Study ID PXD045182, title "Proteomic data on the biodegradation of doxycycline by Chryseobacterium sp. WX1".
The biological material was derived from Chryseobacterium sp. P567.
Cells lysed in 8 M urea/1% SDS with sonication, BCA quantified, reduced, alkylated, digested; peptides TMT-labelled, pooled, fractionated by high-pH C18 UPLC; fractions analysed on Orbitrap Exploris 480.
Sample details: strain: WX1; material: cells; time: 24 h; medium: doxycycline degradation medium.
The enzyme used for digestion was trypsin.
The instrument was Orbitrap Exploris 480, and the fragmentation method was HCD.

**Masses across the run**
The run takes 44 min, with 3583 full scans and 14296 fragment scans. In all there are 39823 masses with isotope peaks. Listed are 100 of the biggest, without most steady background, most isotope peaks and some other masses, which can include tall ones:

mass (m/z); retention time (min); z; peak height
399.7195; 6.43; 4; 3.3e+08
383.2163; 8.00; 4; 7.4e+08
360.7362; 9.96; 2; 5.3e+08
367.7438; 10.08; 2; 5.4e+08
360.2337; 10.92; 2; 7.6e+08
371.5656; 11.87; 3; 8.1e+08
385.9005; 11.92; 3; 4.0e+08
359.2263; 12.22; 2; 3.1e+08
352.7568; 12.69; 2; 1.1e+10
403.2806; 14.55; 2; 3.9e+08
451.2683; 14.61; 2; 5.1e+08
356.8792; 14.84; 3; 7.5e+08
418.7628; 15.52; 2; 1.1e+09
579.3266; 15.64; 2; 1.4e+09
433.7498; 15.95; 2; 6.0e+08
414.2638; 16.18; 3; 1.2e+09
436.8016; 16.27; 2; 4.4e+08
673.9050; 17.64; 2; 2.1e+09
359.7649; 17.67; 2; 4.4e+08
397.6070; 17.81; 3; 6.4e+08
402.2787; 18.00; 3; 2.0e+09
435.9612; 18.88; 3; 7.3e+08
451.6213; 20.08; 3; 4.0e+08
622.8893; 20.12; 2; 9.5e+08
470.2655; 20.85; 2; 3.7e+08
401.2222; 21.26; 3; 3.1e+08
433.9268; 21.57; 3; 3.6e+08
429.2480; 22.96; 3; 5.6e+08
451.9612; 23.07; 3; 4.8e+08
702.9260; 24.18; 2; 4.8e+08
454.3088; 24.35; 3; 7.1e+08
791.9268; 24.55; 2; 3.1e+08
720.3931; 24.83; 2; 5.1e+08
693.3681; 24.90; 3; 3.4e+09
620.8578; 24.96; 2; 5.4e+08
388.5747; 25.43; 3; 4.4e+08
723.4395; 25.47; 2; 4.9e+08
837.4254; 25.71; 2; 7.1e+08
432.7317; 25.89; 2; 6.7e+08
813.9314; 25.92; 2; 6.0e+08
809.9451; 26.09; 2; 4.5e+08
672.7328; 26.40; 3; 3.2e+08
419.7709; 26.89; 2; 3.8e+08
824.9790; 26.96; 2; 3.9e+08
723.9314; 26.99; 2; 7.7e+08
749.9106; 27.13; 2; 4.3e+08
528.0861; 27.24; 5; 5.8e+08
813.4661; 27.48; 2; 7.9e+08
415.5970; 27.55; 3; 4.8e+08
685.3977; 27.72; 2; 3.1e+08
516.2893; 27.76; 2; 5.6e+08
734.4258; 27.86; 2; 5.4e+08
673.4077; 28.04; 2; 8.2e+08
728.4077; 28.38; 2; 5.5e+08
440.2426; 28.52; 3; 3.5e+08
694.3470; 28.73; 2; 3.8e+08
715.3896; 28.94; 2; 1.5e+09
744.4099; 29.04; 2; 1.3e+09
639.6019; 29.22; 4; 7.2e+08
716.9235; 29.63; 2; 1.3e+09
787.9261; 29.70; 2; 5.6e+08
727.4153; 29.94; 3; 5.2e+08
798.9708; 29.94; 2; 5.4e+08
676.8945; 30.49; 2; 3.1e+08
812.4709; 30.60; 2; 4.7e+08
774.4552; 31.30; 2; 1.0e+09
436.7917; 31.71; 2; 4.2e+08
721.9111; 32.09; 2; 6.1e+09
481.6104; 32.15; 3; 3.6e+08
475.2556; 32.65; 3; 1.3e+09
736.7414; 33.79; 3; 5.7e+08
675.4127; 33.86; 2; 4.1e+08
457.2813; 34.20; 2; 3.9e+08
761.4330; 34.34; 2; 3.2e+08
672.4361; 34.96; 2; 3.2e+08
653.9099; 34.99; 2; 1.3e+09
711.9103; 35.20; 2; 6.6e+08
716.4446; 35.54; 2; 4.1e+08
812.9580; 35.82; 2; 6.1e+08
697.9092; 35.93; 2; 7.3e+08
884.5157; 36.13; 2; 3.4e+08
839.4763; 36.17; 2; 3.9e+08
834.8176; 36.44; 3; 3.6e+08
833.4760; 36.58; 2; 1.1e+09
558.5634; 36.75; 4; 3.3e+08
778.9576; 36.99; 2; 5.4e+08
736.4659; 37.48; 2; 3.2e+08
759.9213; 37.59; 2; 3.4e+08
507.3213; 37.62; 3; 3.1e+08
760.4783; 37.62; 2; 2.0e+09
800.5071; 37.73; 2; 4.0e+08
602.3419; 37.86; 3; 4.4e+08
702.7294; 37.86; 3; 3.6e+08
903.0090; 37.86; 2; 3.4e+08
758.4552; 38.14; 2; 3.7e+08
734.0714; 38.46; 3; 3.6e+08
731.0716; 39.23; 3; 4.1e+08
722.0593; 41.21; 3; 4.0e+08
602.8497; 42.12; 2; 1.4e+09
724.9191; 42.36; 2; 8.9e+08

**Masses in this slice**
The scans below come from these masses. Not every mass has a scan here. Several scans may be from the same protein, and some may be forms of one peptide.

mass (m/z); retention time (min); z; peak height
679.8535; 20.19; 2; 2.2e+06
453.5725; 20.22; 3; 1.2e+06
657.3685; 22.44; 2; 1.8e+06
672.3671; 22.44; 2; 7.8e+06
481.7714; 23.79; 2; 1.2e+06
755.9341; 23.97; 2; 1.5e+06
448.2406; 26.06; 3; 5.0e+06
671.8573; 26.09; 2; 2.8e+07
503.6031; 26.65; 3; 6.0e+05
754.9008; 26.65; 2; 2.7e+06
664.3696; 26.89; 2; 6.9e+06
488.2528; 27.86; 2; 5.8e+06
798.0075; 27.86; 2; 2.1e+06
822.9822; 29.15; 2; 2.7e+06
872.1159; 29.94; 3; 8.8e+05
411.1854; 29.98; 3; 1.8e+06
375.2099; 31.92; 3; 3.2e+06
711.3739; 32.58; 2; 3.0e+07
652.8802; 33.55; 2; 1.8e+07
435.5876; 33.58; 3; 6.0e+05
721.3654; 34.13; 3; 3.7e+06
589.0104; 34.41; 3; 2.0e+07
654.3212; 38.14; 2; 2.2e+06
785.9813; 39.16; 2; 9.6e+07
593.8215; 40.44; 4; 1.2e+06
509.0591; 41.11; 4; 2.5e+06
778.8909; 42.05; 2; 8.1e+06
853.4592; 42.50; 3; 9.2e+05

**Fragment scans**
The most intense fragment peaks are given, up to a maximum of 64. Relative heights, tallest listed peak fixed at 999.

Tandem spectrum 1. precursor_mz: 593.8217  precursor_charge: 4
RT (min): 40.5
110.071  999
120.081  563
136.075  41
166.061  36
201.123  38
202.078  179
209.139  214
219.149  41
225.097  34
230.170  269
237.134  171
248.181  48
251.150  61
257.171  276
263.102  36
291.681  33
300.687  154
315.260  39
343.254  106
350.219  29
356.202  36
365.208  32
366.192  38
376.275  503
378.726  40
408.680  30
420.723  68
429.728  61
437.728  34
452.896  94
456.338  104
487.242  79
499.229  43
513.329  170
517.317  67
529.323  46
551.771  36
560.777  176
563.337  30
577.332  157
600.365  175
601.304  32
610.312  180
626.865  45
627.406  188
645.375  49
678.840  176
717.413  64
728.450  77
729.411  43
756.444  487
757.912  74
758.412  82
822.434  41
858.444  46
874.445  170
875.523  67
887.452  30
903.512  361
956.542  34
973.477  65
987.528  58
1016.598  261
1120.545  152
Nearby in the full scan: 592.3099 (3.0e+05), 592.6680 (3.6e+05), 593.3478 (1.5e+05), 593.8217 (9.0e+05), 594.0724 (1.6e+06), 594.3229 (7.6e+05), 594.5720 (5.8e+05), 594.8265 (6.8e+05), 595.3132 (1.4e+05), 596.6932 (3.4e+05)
Interpretation: [TMT6plex]-IIGNEFIHVFDEESHK[TMT6plex]
Certainty: 99%
Peak identities: imm. H at 110.071, imm. F at 120.081, int(HV-CO) at 209.139, int(SH) at 225.097, tag ion at 230.170, int(HV) at 237.134, int(IH) at 251.150, y2 2+ at 257.171, int(FD) at 263.102, y3-H2O 2+ at 291.681, y3 2+ at 300.687, a1 at 315.260, b1 at 343.254, int(IHV) at 350.219, y4-H2O 2+ at 356.202, y4 2+ at 365.208, y1 at 376.275, y5-H2O 2+ at 420.723, y5 2+ at 429.728, y9 3+ at 452.896, b2 at 456.338, y6 2+ at 487.242, int(HVFD) at 499.229, y2 at 513.329, y7-H2O 2+ at 551.771, y7 2+ at 560.777, b8 2+ at 577.332, y3 at 600.365, y8-H2O 2+ at 601.304, y8 2+ at 610.312, b9 2+ at 626.865, b4 at 627.406, y9 2+ at 678.840, a5 at 728.450, y4 at 729.411, b5 at 756.444, b11 2+ at 757.912, b11 2+ isotope at 758.412, b12 2+ at 822.434, y5 at 858.444, a6 at 875.523, b6 at 903.512, y6 at 973.477, b7 at 1016.598, y7 at 1120.545

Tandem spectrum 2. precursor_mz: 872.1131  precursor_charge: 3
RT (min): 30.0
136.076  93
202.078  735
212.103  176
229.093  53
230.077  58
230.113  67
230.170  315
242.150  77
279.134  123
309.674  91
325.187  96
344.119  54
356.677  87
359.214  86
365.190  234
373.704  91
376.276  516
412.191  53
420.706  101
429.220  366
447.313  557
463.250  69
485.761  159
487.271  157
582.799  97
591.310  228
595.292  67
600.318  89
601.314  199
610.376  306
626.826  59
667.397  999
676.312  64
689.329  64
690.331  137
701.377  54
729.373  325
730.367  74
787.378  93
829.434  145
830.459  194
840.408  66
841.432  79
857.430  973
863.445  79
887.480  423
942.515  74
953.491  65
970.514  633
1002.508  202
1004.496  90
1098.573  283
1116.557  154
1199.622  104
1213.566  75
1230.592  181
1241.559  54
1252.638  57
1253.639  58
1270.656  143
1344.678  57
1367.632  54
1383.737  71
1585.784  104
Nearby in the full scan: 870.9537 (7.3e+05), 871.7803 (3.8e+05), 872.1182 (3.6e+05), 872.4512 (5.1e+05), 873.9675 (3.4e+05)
Interpretation: [TMT6plex]-EQNQQIQTALNNDGYGYAK[TMT6plex] picked at isotope +1
Certainty: 99%
Peak identities: imm. Y at 136.076, int(QT-H2O) at 212.103, int(NN) at 229.093, int(ND) at 230.077, int(QT) at 230.113, tag ion at 230.170, int(QI) at 242.150, int(NND) at 344.119, b1 at 359.214, y1 at 376.276, y2 at 447.313, b2 at 487.271, b3 at 601.314, y3 at 610.376, y4 at 667.397, a4 at 701.377, b4 at 729.373, a5 at 829.434, y5 at 830.459, b5-NH3 at 840.408, b5 at 857.430, y6 at 887.480, a6 at 942.515, b6-NH3 at 953.491, b6 at 970.514, y7 at 1002.508, b7 at 1098.573, y8 at 1116.557, b8 at 1199.622, y9-NH3 at 1213.566, y9 at 1230.592, b9-H2O at 1252.638, b9-NH3 at 1253.639, b9 at 1270.656, b10 at 1383.737

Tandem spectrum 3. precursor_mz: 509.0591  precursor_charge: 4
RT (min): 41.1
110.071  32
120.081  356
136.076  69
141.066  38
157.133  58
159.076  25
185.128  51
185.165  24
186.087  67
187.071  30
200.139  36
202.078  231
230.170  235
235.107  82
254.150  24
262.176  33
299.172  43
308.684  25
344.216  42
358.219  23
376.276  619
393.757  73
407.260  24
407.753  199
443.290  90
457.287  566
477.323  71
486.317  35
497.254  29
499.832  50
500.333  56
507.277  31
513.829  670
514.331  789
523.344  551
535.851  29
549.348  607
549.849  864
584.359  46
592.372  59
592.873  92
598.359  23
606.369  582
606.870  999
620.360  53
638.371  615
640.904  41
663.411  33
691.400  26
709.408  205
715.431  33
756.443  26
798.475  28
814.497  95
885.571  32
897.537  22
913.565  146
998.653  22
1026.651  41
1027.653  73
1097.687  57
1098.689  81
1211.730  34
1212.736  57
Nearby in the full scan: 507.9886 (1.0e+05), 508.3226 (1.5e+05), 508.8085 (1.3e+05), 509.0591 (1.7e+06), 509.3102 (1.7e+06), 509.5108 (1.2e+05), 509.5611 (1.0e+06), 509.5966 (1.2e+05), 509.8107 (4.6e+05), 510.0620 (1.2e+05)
Interpretation: [TMT6plex]-RTEVVVLANLADFK[TMT6plex]
Certainty: 99%
Peak identities: imm. F at 120.081, int(LA-CO) at 157.133, int(AD-CO) at 159.076, int(LA) at 185.128, int(AN) at 186.087, int(AD) at 187.071, tag ion at 230.170, y2 2+ at 262.176, int(LAN) at 299.172, b3 2+ at 308.684, b4 2+ at 358.219, y1 at 376.276, b5 2+ at 407.753, b6 2+ at 457.287, b7 2+ at 513.829, b7 2+ isotope at 514.331, y2 at 523.344, b8 2+ at 549.348, b9 2+ at 606.369, y3-H2O at 620.360, y3 at 638.371, y4-H2O at 691.400, y4 at 709.408, b4 at 715.431, b5 at 814.497, a6 at 885.571, b6 at 913.565, a7 at 998.653, b7 at 1026.651, b8 at 1097.687, b9 at 1211.730

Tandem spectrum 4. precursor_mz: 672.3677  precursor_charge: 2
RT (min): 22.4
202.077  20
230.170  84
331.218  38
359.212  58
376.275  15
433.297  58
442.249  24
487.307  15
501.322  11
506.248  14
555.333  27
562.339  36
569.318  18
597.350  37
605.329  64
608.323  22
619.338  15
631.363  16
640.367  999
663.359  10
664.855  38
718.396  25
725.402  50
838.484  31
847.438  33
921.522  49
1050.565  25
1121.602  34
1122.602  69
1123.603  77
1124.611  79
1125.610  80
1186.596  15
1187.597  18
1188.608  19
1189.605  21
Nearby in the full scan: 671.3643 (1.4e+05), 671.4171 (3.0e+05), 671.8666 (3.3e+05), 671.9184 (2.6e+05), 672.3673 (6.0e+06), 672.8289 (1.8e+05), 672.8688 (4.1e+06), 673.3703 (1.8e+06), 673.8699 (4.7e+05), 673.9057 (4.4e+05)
Interpretation: [TMT6plex]-EM[Oxidation]LYEGK[TMT6plex]
Certainty: 90%
Peak identities: tag ion at 230.170, a1 at 331.218, b1 at 359.212, y1 at 376.275, y2 at 433.297, b2-CH4SO at 442.249, b2 at 506.248, b3-CH4SO at 555.333, y3 at 562.339, b3 at 619.338, precursor-CH4SO 2+ at 640.367, precursor-H2O 2+ at 663.359, b4-CH4SO at 718.396, y4 at 725.402, y5 at 838.484, b5-CH4SO at 847.438, y6-CH4SO at 921.522

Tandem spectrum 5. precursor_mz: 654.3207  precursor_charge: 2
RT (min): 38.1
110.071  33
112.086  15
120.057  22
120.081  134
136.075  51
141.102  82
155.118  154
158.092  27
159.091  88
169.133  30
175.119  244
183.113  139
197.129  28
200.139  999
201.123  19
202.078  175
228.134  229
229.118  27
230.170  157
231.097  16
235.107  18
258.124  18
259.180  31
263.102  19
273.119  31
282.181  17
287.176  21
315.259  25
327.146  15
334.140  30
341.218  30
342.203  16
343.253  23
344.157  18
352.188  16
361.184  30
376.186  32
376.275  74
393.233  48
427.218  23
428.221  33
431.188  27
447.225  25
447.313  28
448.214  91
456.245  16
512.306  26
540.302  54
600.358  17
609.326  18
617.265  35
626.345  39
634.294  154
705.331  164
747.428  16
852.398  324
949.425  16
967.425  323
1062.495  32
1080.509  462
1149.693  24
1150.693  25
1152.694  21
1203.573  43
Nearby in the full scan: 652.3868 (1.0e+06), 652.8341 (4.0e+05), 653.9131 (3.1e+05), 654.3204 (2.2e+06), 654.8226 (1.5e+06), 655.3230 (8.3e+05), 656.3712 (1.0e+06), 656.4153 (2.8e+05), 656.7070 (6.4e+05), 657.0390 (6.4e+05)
Interpretation: NILDFAWSADR
Certainty: 99%
Peak identities: imm. R-NH3 at 112.086, imm. F at 120.081, y1-NH3 at 158.092, imm. W at 159.091, y1 at 175.119, a2 at 200.139, int(LD-CO) at 201.123, b2 at 228.134, int(LD) at 229.118, int(DF-CO) at 235.107, int(AW) at 258.124, int(DF) at 263.102, y2-NH3 at 273.119, int(DFA) at 334.140, b3 at 341.218, int(ILD) at 342.203, y3-NH3 at 344.157, y3 at 361.184, int(LDF) at 376.186, y4-NH3 at 431.188, int(LDFA) at 447.225, y4 at 448.214, b4 at 456.245, y5-NH3 at 617.265, y5 at 634.294, y6 at 705.331, y7 at 852.398, y8 at 967.425, y9-H2O at 1062.495, y9 at 1080.509

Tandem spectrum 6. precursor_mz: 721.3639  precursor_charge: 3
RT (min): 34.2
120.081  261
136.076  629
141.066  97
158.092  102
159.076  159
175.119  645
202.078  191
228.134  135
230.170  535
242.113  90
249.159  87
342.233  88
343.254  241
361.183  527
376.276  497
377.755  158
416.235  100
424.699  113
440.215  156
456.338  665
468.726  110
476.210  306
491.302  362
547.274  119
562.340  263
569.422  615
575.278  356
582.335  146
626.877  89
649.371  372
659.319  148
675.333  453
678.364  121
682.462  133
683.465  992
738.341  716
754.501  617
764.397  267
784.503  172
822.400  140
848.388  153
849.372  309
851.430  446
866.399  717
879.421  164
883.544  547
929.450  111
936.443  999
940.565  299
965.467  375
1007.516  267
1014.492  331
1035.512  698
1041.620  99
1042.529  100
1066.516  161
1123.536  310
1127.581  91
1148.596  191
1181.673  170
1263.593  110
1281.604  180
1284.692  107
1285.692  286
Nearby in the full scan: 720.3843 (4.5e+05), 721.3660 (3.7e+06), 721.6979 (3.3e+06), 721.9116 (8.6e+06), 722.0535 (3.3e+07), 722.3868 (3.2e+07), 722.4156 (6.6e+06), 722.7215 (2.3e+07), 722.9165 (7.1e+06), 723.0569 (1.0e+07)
Interpretation: [TMT6plex]-GEMQFGGVIYSDSADK[TMT6plex]
Certainty: 99%
Peak identities: imm. F at 120.081, imm. Y at 136.076, tag ion at 230.170, y1 at 376.276, b2 at 416.235, y2 at 491.302, b3 at 547.274, y3 at 562.340, y4 at 649.371, b4 at 675.333, y5 at 764.397, b5 at 822.400, y6 at 851.430, b6 at 879.421, y15-H2O 2+ at 929.450, b7 at 936.443, a8 at 1007.516, y7 at 1014.492, b8 at 1035.512, y8 at 1127.581, b9 at 1148.596

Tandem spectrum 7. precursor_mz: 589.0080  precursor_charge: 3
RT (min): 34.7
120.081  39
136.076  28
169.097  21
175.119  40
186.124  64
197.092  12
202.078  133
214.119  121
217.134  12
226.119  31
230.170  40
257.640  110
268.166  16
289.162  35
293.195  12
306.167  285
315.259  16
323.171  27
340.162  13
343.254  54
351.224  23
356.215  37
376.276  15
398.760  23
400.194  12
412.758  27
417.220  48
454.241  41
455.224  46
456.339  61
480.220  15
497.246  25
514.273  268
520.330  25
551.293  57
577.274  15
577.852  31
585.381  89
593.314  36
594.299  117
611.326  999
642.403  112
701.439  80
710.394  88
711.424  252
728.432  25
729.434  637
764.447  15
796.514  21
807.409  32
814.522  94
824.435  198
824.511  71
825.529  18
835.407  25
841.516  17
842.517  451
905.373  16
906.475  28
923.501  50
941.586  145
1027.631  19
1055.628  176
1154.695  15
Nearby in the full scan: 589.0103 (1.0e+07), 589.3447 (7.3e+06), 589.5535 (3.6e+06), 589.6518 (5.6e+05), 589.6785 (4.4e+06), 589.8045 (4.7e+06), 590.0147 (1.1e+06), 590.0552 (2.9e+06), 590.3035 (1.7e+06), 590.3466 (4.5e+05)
Interpretation: [TMT6plex]-LLEGSIVNVPPQGGR
Certainty: 99%
Peak identities: y1 at 175.119, int(VN-CO) at 186.124, int(VN) at 214.119, int(PQ) at 226.119, tag ion at 230.170, y5 2+ at 257.640, y3 at 289.162, y6 2+ at 306.167, a1 at 315.259, int(PPQ) at 323.171, int(PQGG) at 340.162, b1 at 343.254, y4-NH3 at 400.194, y4 at 417.220, b2 at 456.339, y5-NH3 at 497.246, y5 at 514.273, b3 at 585.381, y6-NH3 at 594.299, y6 at 611.326, b4 at 642.403, a5 at 701.439, y7 at 710.394, b5-H2O at 711.424, b5 at 729.434, y8-NH3 at 807.409, a6 at 814.522, y8 at 824.435, b6-H2O at 824.511, b6 at 842.517, y9-NH3 at 906.475, y9 at 923.501, b7 at 941.586, a8 at 1027.631, b8 at 1055.628, b9 at 1154.695

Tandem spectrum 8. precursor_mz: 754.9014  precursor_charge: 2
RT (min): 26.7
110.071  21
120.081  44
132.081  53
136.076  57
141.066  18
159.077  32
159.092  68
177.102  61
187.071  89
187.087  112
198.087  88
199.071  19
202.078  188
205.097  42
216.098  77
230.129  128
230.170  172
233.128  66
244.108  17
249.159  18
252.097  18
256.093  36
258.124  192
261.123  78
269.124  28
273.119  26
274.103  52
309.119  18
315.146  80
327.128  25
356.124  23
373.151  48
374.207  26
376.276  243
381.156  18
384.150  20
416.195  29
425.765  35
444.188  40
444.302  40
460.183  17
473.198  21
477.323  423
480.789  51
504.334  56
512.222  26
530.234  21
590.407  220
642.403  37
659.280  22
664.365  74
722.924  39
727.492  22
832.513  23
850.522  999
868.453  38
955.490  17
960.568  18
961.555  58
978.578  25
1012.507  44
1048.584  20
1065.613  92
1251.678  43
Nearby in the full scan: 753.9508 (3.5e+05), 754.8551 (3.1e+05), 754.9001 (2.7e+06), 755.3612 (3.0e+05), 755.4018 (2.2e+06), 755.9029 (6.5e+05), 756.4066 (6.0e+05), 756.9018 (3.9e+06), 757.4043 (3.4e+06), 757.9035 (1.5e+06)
Interpretation: AWGESQPYITK[TMT6plex]
Certainty: 99%
Peak identities: imm. Y at 136.076, int(GE-CO) at 159.077, imm. W at 159.092, int(GE) at 187.071, int(SQ-H2O) at 198.087, int(SQ) at 216.098, a2 at 230.129, tag ion at 230.170, int(PY-CO) at 233.128, int(WG) at 244.108, int(GES-H2O) at 256.093, b2 at 258.124, int(PY) at 261.123, int(GES) at 274.103, b3 at 315.146, int(WGE) at 373.151, int(PYI) at 374.207, y1 at 376.276, a4 at 416.195, y5 2+ at 425.765, b4 at 444.188, int(WGES) at 460.183, y2 at 477.323, y6-H2O 2+ at 480.789, y3 at 590.407, b6 at 659.280, y5-H2O at 832.513, y5 at 850.522, y6-H2O at 960.568, y6-NH3 at 961.555, y6 at 978.578, y7-NH3 at 1048.584, y7 at 1065.613, y9 at 1251.678

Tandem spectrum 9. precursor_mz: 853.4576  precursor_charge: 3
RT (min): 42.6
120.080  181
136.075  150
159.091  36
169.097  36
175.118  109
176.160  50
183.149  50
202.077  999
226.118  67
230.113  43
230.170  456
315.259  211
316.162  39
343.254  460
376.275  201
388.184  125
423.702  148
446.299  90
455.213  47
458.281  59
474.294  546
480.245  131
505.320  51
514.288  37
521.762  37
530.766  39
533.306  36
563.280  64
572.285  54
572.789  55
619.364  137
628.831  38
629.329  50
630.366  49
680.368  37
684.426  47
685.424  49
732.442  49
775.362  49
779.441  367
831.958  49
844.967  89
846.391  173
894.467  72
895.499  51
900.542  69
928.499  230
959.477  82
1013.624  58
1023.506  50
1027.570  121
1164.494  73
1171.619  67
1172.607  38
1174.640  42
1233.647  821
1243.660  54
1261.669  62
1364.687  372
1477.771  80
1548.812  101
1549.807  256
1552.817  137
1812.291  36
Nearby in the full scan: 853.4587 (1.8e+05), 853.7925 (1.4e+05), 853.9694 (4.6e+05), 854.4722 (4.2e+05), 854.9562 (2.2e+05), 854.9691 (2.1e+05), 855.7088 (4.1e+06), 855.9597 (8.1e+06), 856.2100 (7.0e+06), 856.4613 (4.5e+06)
Interpretation: [TMT6plex]-GEMNNAITTLIFEYLNEK[TMT6plex]
Certainty: 90%
Peak identities: imm. F at 120.080, imm. Y at 136.075, tag ion at 230.170, y1 at 376.275, y2 at 505.320, y3 at 619.364, y4 at 732.442, b5 at 775.362, b6 at 846.391, y5 at 895.499, b7 at 959.477, y7 at 1171.619

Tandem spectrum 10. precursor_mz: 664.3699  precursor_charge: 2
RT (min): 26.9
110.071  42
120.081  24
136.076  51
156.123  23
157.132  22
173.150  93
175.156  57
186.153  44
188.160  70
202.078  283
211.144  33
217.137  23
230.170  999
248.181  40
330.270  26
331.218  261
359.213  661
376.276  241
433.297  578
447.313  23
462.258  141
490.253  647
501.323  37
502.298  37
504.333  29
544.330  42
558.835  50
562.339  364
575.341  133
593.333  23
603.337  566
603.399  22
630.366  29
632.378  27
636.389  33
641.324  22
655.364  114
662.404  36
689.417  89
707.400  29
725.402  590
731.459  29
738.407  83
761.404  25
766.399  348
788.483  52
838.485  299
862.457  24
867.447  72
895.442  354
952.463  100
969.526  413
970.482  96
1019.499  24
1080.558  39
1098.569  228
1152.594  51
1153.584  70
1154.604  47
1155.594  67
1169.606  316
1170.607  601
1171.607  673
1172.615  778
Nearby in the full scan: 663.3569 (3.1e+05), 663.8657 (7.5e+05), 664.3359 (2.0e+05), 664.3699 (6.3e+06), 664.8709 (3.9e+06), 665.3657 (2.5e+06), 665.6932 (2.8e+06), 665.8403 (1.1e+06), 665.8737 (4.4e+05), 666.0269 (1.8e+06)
Relative to scan 4, the neutral mass is about 16.00 Da lighter. Recurring here: scan 4's b1, y1, y2, y3, y4 and y5. Moved by the same mass: that scan's b2 to 490.253, b3 to 603.337.
Interpretation: [TMT6plex]-EMLYEGK[TMT6plex]
Certainty: 99%
Peak identities: imm. Y at 136.076, tag ion at 230.170, a1 at 331.218, b1 at 359.213, y1 at 376.276, y2 at 433.297, a2 at 462.258, b2 at 490.253, y3-H2O at 544.330, y3 at 562.339, a3 at 575.341, b3 at 603.337, precursor-H2O 2+ at 655.364, y4 at 725.402, a4 at 738.407, b4 at 766.399, y5 at 838.485, a5 at 867.447, b5 at 895.442, b6 at 952.463, y6 at 969.526

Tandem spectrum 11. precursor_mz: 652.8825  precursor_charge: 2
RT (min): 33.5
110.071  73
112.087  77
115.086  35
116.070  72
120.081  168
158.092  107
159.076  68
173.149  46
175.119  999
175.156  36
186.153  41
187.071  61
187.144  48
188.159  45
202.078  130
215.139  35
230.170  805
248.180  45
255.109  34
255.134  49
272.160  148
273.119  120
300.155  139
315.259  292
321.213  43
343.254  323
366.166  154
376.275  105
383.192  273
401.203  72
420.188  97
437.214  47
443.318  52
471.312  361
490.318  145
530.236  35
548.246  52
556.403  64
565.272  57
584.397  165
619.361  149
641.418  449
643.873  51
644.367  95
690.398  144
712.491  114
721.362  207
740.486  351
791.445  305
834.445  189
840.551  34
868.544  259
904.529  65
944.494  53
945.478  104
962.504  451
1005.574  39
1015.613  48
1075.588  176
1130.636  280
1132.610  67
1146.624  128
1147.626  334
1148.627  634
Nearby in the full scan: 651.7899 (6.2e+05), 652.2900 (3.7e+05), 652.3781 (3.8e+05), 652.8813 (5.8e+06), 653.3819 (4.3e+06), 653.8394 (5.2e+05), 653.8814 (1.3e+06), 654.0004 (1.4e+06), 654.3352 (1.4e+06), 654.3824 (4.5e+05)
Interpretation: [TMT6plex]-IQLGVQFDR
Certainty: 99%
Peak identities: imm. R-NH3 at 112.087, imm. F at 120.081, y1-NH3 at 158.092, y1 at 175.119, tag ion at 230.170, y2-NH3 at 273.119, a1 at 315.259, b1 at 343.254, y3-NH3 at 420.188, y3 at 437.214, a2 at 443.318, b2 at 471.312, y4-NH3 at 548.246, a3 at 556.403, y4 at 565.272, b3 at 584.397, b4 at 641.418, precursor-H2O 2+ at 643.873, precursor-NH3 2+ at 644.367, a5 at 712.491, y6 at 721.362, b5 at 740.486, y7 at 834.445, a6 at 840.551, b6 at 868.544, y8-H2O at 944.494, y8-NH3 at 945.478, y8 at 962.504, b7 at 1015.613, b8 at 1130.636

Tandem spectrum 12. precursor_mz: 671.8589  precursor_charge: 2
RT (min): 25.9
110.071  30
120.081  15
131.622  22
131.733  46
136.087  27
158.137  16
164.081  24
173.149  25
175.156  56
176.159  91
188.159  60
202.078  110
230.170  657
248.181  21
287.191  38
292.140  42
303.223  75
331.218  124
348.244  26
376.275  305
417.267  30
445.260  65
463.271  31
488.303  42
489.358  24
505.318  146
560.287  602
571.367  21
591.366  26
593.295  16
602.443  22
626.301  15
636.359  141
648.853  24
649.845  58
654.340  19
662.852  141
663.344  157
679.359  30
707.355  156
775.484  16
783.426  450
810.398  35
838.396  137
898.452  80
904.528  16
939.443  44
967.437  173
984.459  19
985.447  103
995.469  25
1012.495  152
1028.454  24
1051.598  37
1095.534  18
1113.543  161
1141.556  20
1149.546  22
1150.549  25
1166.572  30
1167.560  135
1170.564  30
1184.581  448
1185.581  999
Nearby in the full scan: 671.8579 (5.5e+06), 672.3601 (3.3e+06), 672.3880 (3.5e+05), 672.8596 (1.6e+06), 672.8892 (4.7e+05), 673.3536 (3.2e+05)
Interpretation: [TMT6plex]-TNDFMEK[TMT6plex]
Certainty: 99%
Peak identities: imm. F at 120.081, tag ion at 230.170, a1 at 303.223, b1 at 331.218, y1 at 376.275, a2 at 417.267, b2 at 445.260, y2 at 505.318, b3 at 560.287, y3 at 636.359, precursor-H2O 2+ at 662.852, precursor-NH3 2+ at 663.344, a4 at 679.359, b4 at 707.355, y4 at 783.426, a5 at 810.398, b5 at 838.396, y5 at 898.452, a6 at 939.443, b6 at 967.437, y6-NH3 at 995.469, y6 at 1012.495

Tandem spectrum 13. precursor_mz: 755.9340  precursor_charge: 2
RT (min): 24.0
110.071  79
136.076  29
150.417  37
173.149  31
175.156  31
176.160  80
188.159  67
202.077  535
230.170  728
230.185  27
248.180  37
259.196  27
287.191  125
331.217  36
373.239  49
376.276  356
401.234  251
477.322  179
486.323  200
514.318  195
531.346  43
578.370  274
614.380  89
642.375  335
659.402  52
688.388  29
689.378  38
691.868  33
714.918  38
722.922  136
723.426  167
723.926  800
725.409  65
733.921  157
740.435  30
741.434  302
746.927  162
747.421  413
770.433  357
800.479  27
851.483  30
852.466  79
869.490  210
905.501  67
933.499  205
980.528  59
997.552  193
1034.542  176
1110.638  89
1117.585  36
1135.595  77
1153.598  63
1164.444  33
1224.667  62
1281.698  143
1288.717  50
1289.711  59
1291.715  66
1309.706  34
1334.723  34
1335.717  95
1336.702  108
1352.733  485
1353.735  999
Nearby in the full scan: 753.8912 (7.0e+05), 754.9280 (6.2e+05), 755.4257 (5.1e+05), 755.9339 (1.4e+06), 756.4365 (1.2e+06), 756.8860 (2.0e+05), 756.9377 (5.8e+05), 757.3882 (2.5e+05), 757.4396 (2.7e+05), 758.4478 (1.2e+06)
Interpretation: [TMT6plex]-GNLQQYTTK[TMT6plex]
Certainty: 99%
Peak identities: imm. Y at 136.076, tag ion at 230.170, a1 at 259.196, b1 at 287.191, a2 at 373.239, y1 at 376.276, b2 at 401.234, y2 at 477.322, a3 at 486.323, b3 at 514.318, y3 at 578.370, a4 at 614.380, b4 at 642.375, y4-H2O at 723.426, y4 at 741.434, precursor-H2O 2+ at 746.927, precursor-NH3 2+ at 747.421, b5 at 770.433, y5-H2O at 851.483, y5-NH3 at 852.466, y5 at 869.490, a6 at 905.501, b6 at 933.499, y6-NH3 at 980.528, y6 at 997.552, b7 at 1034.542, y7 at 1110.638, b8-H2O at 1117.585, b8 at 1135.595, y8 at 1224.667

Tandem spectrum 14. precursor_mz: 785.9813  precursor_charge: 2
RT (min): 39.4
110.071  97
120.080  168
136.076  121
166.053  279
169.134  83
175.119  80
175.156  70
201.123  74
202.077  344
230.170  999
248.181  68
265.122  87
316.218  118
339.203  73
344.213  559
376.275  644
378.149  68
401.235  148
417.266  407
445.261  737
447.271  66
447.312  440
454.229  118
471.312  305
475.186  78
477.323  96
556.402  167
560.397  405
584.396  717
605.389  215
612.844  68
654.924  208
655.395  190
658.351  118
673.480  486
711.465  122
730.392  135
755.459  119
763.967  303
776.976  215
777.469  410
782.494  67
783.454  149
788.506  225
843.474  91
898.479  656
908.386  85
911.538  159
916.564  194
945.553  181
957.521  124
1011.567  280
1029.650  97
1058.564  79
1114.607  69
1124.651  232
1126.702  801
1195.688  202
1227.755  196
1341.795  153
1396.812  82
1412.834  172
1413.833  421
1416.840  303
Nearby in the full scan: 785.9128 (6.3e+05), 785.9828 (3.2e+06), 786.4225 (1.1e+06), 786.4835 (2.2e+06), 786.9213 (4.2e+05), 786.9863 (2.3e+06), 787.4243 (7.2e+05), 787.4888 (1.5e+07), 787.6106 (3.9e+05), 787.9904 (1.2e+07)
Interpretation: [TMT6plex]-NTPLQDILAK[TMT6plex]
Certainty: 99%
Peak identities: tag ion at 230.170, a1 at 316.218, int(PLQ) at 339.203, b1 at 344.213, y1 at 376.275, a2 at 417.266, b2 at 445.261, y2 at 447.312, int(PLQD) at 454.229, y3 at 560.397, b4 at 655.395, y4 at 673.480, a5 at 755.459, precursor-H2O 2+ at 776.976, precursor-NH3 2+ at 777.469, b5 at 783.454, y5 at 788.506, b6 at 898.479, y6 at 916.564, b7 at 1011.567, y7 at 1029.650, b8 at 1124.651, y8 at 1126.702, b9 at 1195.688, y9 at 1227.755

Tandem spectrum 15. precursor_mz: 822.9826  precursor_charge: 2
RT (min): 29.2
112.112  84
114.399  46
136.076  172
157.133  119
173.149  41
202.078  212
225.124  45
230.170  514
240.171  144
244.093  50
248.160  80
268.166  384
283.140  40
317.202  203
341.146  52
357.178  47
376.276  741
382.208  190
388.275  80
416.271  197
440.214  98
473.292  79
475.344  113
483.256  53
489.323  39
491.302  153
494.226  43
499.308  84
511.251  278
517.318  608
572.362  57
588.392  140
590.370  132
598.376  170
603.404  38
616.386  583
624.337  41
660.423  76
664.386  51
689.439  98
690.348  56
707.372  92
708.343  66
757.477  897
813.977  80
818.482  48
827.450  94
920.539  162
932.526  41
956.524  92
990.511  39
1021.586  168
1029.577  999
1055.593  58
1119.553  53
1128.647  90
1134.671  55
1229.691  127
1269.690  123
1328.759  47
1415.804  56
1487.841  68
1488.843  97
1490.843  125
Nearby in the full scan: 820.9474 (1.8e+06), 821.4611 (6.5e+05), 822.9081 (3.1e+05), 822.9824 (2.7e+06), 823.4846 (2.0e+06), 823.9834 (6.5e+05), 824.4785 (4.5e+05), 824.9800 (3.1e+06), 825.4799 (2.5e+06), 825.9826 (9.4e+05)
Interpretation: [TMT6plex]-SVTVPNEVVDK[TMT6plex]
Certainty: 99%
Peak identities: tag ion at 230.170, int(NE) at 244.093, b1 at 317.202, int(PNE) at 341.146, y1 at 376.276, a2 at 388.275, b2 at 416.271, int(VPNE) at 440.214, y2-H2O at 473.292, a3 at 489.323, y2 at 491.302, b3-H2O at 499.308, b3 at 517.318, y3-H2O at 572.362, a4 at 588.392, y3 at 590.370, b4-H2O at 598.376, b4 at 616.386, y4 at 689.439, precursor-H2O 2+ at 813.977, y5 at 818.482, y6 at 932.526, b7 at 956.524, y7 at 1029.577, b8 at 1055.593, y8 at 1128.647, y9 at 1229.691, b10 at 1269.690, y10 at 1328.759

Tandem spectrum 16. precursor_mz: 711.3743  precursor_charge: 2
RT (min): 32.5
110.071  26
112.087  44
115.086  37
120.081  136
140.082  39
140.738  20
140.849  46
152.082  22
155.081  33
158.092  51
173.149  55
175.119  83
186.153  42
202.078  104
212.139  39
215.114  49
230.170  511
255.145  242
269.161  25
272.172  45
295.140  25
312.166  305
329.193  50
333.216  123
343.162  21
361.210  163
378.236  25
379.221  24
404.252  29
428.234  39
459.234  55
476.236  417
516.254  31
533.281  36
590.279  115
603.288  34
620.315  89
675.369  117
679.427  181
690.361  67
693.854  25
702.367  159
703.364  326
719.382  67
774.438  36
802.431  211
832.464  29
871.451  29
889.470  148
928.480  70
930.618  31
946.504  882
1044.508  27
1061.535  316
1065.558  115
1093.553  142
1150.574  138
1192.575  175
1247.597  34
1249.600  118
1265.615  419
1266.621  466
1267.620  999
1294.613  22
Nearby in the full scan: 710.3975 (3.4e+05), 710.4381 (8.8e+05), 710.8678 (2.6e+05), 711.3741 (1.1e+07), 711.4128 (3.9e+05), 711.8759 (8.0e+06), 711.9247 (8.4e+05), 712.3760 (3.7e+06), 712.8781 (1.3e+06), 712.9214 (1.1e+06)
Interpretation: [TMT6plex]-MDGGLVSGFGPR
Certainty: 99%
Peak identities: imm. R-NH3 at 112.087, imm. F at 120.081, int(GP) at 155.081, y1-NH3 at 158.092, y1 at 175.119, tag ion at 230.170, y2-NH3 at 255.145, y2 at 272.172, y3-NH3 at 312.166, y3 at 329.193, a1 at 333.216, int(DGGL) at 343.162, b1 at 361.210, y4-NH3 at 459.234, b2 at 476.236, y5-NH3 at 516.254, y5 at 533.281, b4 at 590.279, y6-NH3 at 603.288, y6 at 620.315, a5 at 675.369, precursor-H2O 2+ at 702.367, b5 at 703.364, y7 at 719.382, a6 at 774.438, b6 at 802.431, y8 at 832.464, b7-H2O at 871.451, b7 at 889.470, b8-H2O at 928.480, y11-NH3 at 1044.508, y11 at 1061.535, a9 at 1065.558, b9 at 1093.553, b10 at 1150.574

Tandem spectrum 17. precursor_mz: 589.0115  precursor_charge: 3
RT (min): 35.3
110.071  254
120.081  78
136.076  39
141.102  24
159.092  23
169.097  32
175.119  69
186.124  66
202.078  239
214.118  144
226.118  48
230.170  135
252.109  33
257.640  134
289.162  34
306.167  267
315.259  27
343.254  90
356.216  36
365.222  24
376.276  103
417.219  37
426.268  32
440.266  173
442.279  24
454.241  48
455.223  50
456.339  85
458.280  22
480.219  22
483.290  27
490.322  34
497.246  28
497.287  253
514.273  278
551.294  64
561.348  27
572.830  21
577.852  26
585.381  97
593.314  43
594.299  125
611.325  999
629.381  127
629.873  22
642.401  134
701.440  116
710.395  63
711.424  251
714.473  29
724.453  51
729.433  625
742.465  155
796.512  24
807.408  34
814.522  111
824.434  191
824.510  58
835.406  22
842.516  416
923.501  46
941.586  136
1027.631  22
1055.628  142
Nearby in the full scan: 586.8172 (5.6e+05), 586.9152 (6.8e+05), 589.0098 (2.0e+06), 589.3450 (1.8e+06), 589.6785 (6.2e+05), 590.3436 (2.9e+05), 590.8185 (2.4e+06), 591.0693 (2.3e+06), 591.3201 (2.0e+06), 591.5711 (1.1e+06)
Same precursor as scan 7. Recurring here: scan 7's y4, y5, y5 2+, y6, y6 2+, y7, y8 and y9.
Interpretation: [TMT6plex]-LLEGSIVNVPPQGGR
Certainty: 99%
Peak identities: y1 at 175.119, int(VN-CO) at 186.124, int(VN) at 214.118, int(PQ) at 226.118, tag ion at 230.170, y5 2+ at 257.640, y3 at 289.162, y6 2+ at 306.167, a1 at 315.259, b1 at 343.254, y4 at 417.219, int(IVNV) at 426.268, b2 at 456.339, y5-NH3 at 497.246, y5 at 514.273, b3 at 585.381, y6-NH3 at 594.299, y6 at 611.325, b4 at 642.401, a5 at 701.440, y7 at 710.395, b5-H2O at 711.424, b5 at 729.433, y8-NH3 at 807.408, a6 at 814.522, y8 at 824.434, b6-H2O at 824.510, b6 at 842.516, y9 at 923.501, b7 at 941.586, a8 at 1027.631, b8 at 1055.628

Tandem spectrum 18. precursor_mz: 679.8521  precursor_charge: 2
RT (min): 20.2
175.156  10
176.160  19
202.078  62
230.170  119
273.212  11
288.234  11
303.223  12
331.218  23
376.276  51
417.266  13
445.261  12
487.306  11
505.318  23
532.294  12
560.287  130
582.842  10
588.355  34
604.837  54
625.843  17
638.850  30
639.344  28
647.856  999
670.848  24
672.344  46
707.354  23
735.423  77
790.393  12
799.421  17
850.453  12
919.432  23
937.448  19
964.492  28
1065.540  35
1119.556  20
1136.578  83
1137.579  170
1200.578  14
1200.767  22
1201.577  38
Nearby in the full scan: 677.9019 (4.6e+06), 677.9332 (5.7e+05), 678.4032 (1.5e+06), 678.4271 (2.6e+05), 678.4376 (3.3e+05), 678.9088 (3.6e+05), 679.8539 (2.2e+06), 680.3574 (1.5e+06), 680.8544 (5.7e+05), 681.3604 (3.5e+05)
Relative to scan 12, this peptide measures about 15.99 Da heavier. The peaks in common include that scan's b1, b2, b3, b4, y1 and y2. Shifted by that mass: scan 12's y4 to 799.421.
Interpretation: [TMT6plex]-TNDFM[Oxidation]EK[TMT6plex]
Certainty: 90%
Peak identities: tag ion at 230.170, a1 at 303.223, b1 at 331.218, y1 at 376.276, a2 at 417.266, b2 at 445.261, y2-H2O at 487.306, y2 at 505.318, a3 at 532.294, b3 at 560.287, y3-CH4SO at 588.355, precursor-CH4SO 2+ at 647.856, precursor-H2O 2+ at 670.848, b4 at 707.354, y4-CH4SO at 735.423, b5-CH4SO at 790.393, y4 at 799.421, y5-CH4SO at 850.453, b6-CH4SO at 919.432, y6-CH4SO at 964.492

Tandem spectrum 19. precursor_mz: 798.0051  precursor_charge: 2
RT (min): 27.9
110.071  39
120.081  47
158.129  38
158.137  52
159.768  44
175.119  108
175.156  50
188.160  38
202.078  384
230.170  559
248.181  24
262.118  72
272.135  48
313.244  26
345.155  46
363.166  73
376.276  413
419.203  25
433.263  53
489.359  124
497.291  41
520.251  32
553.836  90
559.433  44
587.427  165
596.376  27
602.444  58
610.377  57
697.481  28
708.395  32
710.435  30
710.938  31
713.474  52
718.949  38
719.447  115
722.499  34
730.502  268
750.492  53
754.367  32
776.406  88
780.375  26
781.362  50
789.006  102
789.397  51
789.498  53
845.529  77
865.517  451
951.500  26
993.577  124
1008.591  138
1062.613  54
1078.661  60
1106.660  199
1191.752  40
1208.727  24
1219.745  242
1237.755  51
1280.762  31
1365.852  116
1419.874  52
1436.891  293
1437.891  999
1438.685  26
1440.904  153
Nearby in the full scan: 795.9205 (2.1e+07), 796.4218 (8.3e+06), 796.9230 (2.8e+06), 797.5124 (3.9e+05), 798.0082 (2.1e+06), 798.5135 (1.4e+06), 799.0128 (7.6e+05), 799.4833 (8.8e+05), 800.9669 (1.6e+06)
Interpretation: [TMT6plex]-K[TMT6plex]YDQLIK[TMT6plex]
Certainty: 85%
Could also be: anything else (15%)
Peak identities: tag ion at 230.170, y1 at 376.276, y2 at 489.359, b4 2+ at 497.291, b5 2+ at 553.836, a1 at 559.433, b1 at 587.427, y3 at 602.444, b6 2+ at 610.377, y4-NH3 at 713.474, a2 at 722.499, y4 at 730.502, b2 at 750.492, precursor-H2O 2+ at 789.006, precursor-NH3 2+ at 789.498, y5 at 845.529, b3 at 865.517, b4 at 993.577, y6 at 1008.591, a5 at 1078.661, b5 at 1106.660, a6 at 1191.752, b6 at 1219.745

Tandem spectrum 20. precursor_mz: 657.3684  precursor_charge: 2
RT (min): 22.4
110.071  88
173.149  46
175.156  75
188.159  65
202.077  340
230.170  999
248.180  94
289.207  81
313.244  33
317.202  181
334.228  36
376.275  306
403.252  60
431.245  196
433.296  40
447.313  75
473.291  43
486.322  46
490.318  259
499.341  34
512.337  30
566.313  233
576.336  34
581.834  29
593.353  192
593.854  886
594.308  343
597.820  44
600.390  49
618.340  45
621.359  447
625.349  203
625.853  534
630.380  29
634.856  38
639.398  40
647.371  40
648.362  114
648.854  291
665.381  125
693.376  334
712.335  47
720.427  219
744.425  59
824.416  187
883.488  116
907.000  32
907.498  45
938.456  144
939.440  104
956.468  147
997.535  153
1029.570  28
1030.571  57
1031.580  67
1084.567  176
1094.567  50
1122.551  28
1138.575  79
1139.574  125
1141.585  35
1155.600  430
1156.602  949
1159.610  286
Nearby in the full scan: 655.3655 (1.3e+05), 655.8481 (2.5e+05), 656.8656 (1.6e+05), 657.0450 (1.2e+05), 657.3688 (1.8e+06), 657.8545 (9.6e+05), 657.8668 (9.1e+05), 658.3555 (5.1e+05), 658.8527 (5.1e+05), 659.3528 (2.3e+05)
Interpretation: [TMT6plex]-SNYVMNK[TMT6plex]
Certainty: 95%
Peak identities: tag ion at 230.170, a1 at 289.207, b1 at 317.202, y1 at 376.275, a2 at 403.252, b2 at 431.245, y2-NH3 at 473.291, y2 at 490.318, a3 at 566.313, b3 at 594.308, y3 at 621.359, precursor-H2O 2+ at 648.362, precursor-NH3 2+ at 648.854, a4 at 665.381, b4 at 693.376, y4 at 720.427, b5 at 824.416, y5 at 883.488, b6 at 938.456, y6 at 997.535

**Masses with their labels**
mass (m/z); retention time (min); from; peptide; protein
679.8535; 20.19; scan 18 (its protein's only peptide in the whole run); [TMT6plex]-TNDFM[Oxidation]EK[TMT6plex]; secG (rests on one peptide)
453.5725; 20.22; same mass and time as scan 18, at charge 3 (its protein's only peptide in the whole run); [TMT6plex]-TNDFM[Oxidation]EK[TMT6plex]; secG (rests on one peptide)
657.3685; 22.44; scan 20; [TMT6plex]-SNYVMNK[TMT6plex]; Response regulator transcription factor (A0A411DKA3)
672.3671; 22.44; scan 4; [TMT6plex]-EM[Oxidation]LYEGK[TMT6plex]; purC
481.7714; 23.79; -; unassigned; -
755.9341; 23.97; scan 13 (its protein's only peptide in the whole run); [TMT6plex]-GNLQQYTTK[TMT6plex]; YD repeat-containing protein (A0A411DL08) (rests on one peptide)
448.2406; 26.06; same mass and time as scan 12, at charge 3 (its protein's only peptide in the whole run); [TMT6plex]-TNDFMEK[TMT6plex]; secG (rests on one peptide)
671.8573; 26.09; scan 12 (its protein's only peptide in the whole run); [TMT6plex]-TNDFMEK[TMT6plex]; secG (rests on one peptide)
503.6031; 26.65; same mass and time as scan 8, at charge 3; AWGESQPYITK[TMT6plex]; M1 family peptidase (A0A411DRJ7)
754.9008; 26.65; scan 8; AWGESQPYITK[TMT6plex]; M1 family peptidase (A0A411DRJ7)
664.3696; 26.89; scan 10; [TMT6plex]-EMLYEGK[TMT6plex]; purC
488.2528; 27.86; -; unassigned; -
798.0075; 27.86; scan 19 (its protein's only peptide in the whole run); [TMT6plex]-K[TMT6plex]YDQLIK[TMT6plex]; TonB-dependent receptor (A0A411DS12) (rests on one peptide)
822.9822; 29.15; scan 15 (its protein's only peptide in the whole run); [TMT6plex]-SVTVPNEVVDK[TMT6plex]; SnoaL-like domain-containing protein (A0A411DM73) (rests on one peptide)
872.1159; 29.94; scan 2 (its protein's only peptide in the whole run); [TMT6plex]-EQNQQIQTALNNDGYGYAK[TMT6plex] picked at isotope +1; TonB-dependent receptor (A0A411DS12) (rests on one peptide)
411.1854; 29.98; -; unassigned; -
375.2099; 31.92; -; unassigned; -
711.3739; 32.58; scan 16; [TMT6plex]-MDGGLVSGFGPR; Hemin ABC transporter substrate-binding protein (A0A411DLP3)
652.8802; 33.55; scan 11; [TMT6plex]-IQLGVQFDR; Porin (A0AAD0YVI4)
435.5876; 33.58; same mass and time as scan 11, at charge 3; [TMT6plex]-IQLGVQFDR; Porin (A0AAD0YVI4)
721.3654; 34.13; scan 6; [TMT6plex]-GEMQFGGVIYSDSADK[TMT6plex]; Acyl-CoA carboxylase subunit beta (A0A411DPF5)
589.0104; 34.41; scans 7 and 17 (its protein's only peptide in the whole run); [TMT6plex]-LLEGSIVNVPPQGGR; clpX (rests on one peptide)
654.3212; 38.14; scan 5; NILDFAWSADR; M1 family peptidase (A0A411DRJ7)
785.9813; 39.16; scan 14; [TMT6plex]-NTPLQDILAK[TMT6plex]; guaA
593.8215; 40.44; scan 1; [TMT6plex]-IIGNEFIHVFDEESHK[TMT6plex]; guaA
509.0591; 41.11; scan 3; [TMT6plex]-RTEVVVLANLADFK[TMT6plex]; Porin (A0AAD0YVI4)
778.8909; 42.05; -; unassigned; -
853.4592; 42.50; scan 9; [TMT6plex]-GEMNNAITTLIFEYLNEK[TMT6plex]; purC

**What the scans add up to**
- Scans 1 and 14: 2 peptides of GMP synthase [glutamine-hydrolyzing] (guaA, A0A1Z3VYQ0, Chryseobacterium indologenes). These scans cover residues 35-44 and 295-310 of its 509 residues.
- Scans 2 and 19: 2 peptides of TonB-dependent receptor (EU348_19055, A0A411DS12, Chryseobacterium indologenes). These scans cover residues 534-540 and 549-567 of its 748 residues.
- Scans 3 and 11: 2 peptides of Porin (EG352_09905, A0AAD0YVI4, Chryseobacterium indologenes). These scans cover residues 98-111 and 356-364 of its 388 residues.
- Scans 4, 9 and 10: 2 peptides of Phosphoribosylaminoimidazole-succinocarboxamide synthase (purC, A0A5R9PVF7, Chryseobacterium indologenes). These scans cover residues 6-12 and 48-65 of its 240 residues.
- Scans 5 and 8: 2 peptides of M1 family peptidase (EU348_18070, A0A411DRJ7, Chryseobacterium indologenes). These scans cover residues 256-266 and 293-303 of its 612 residues.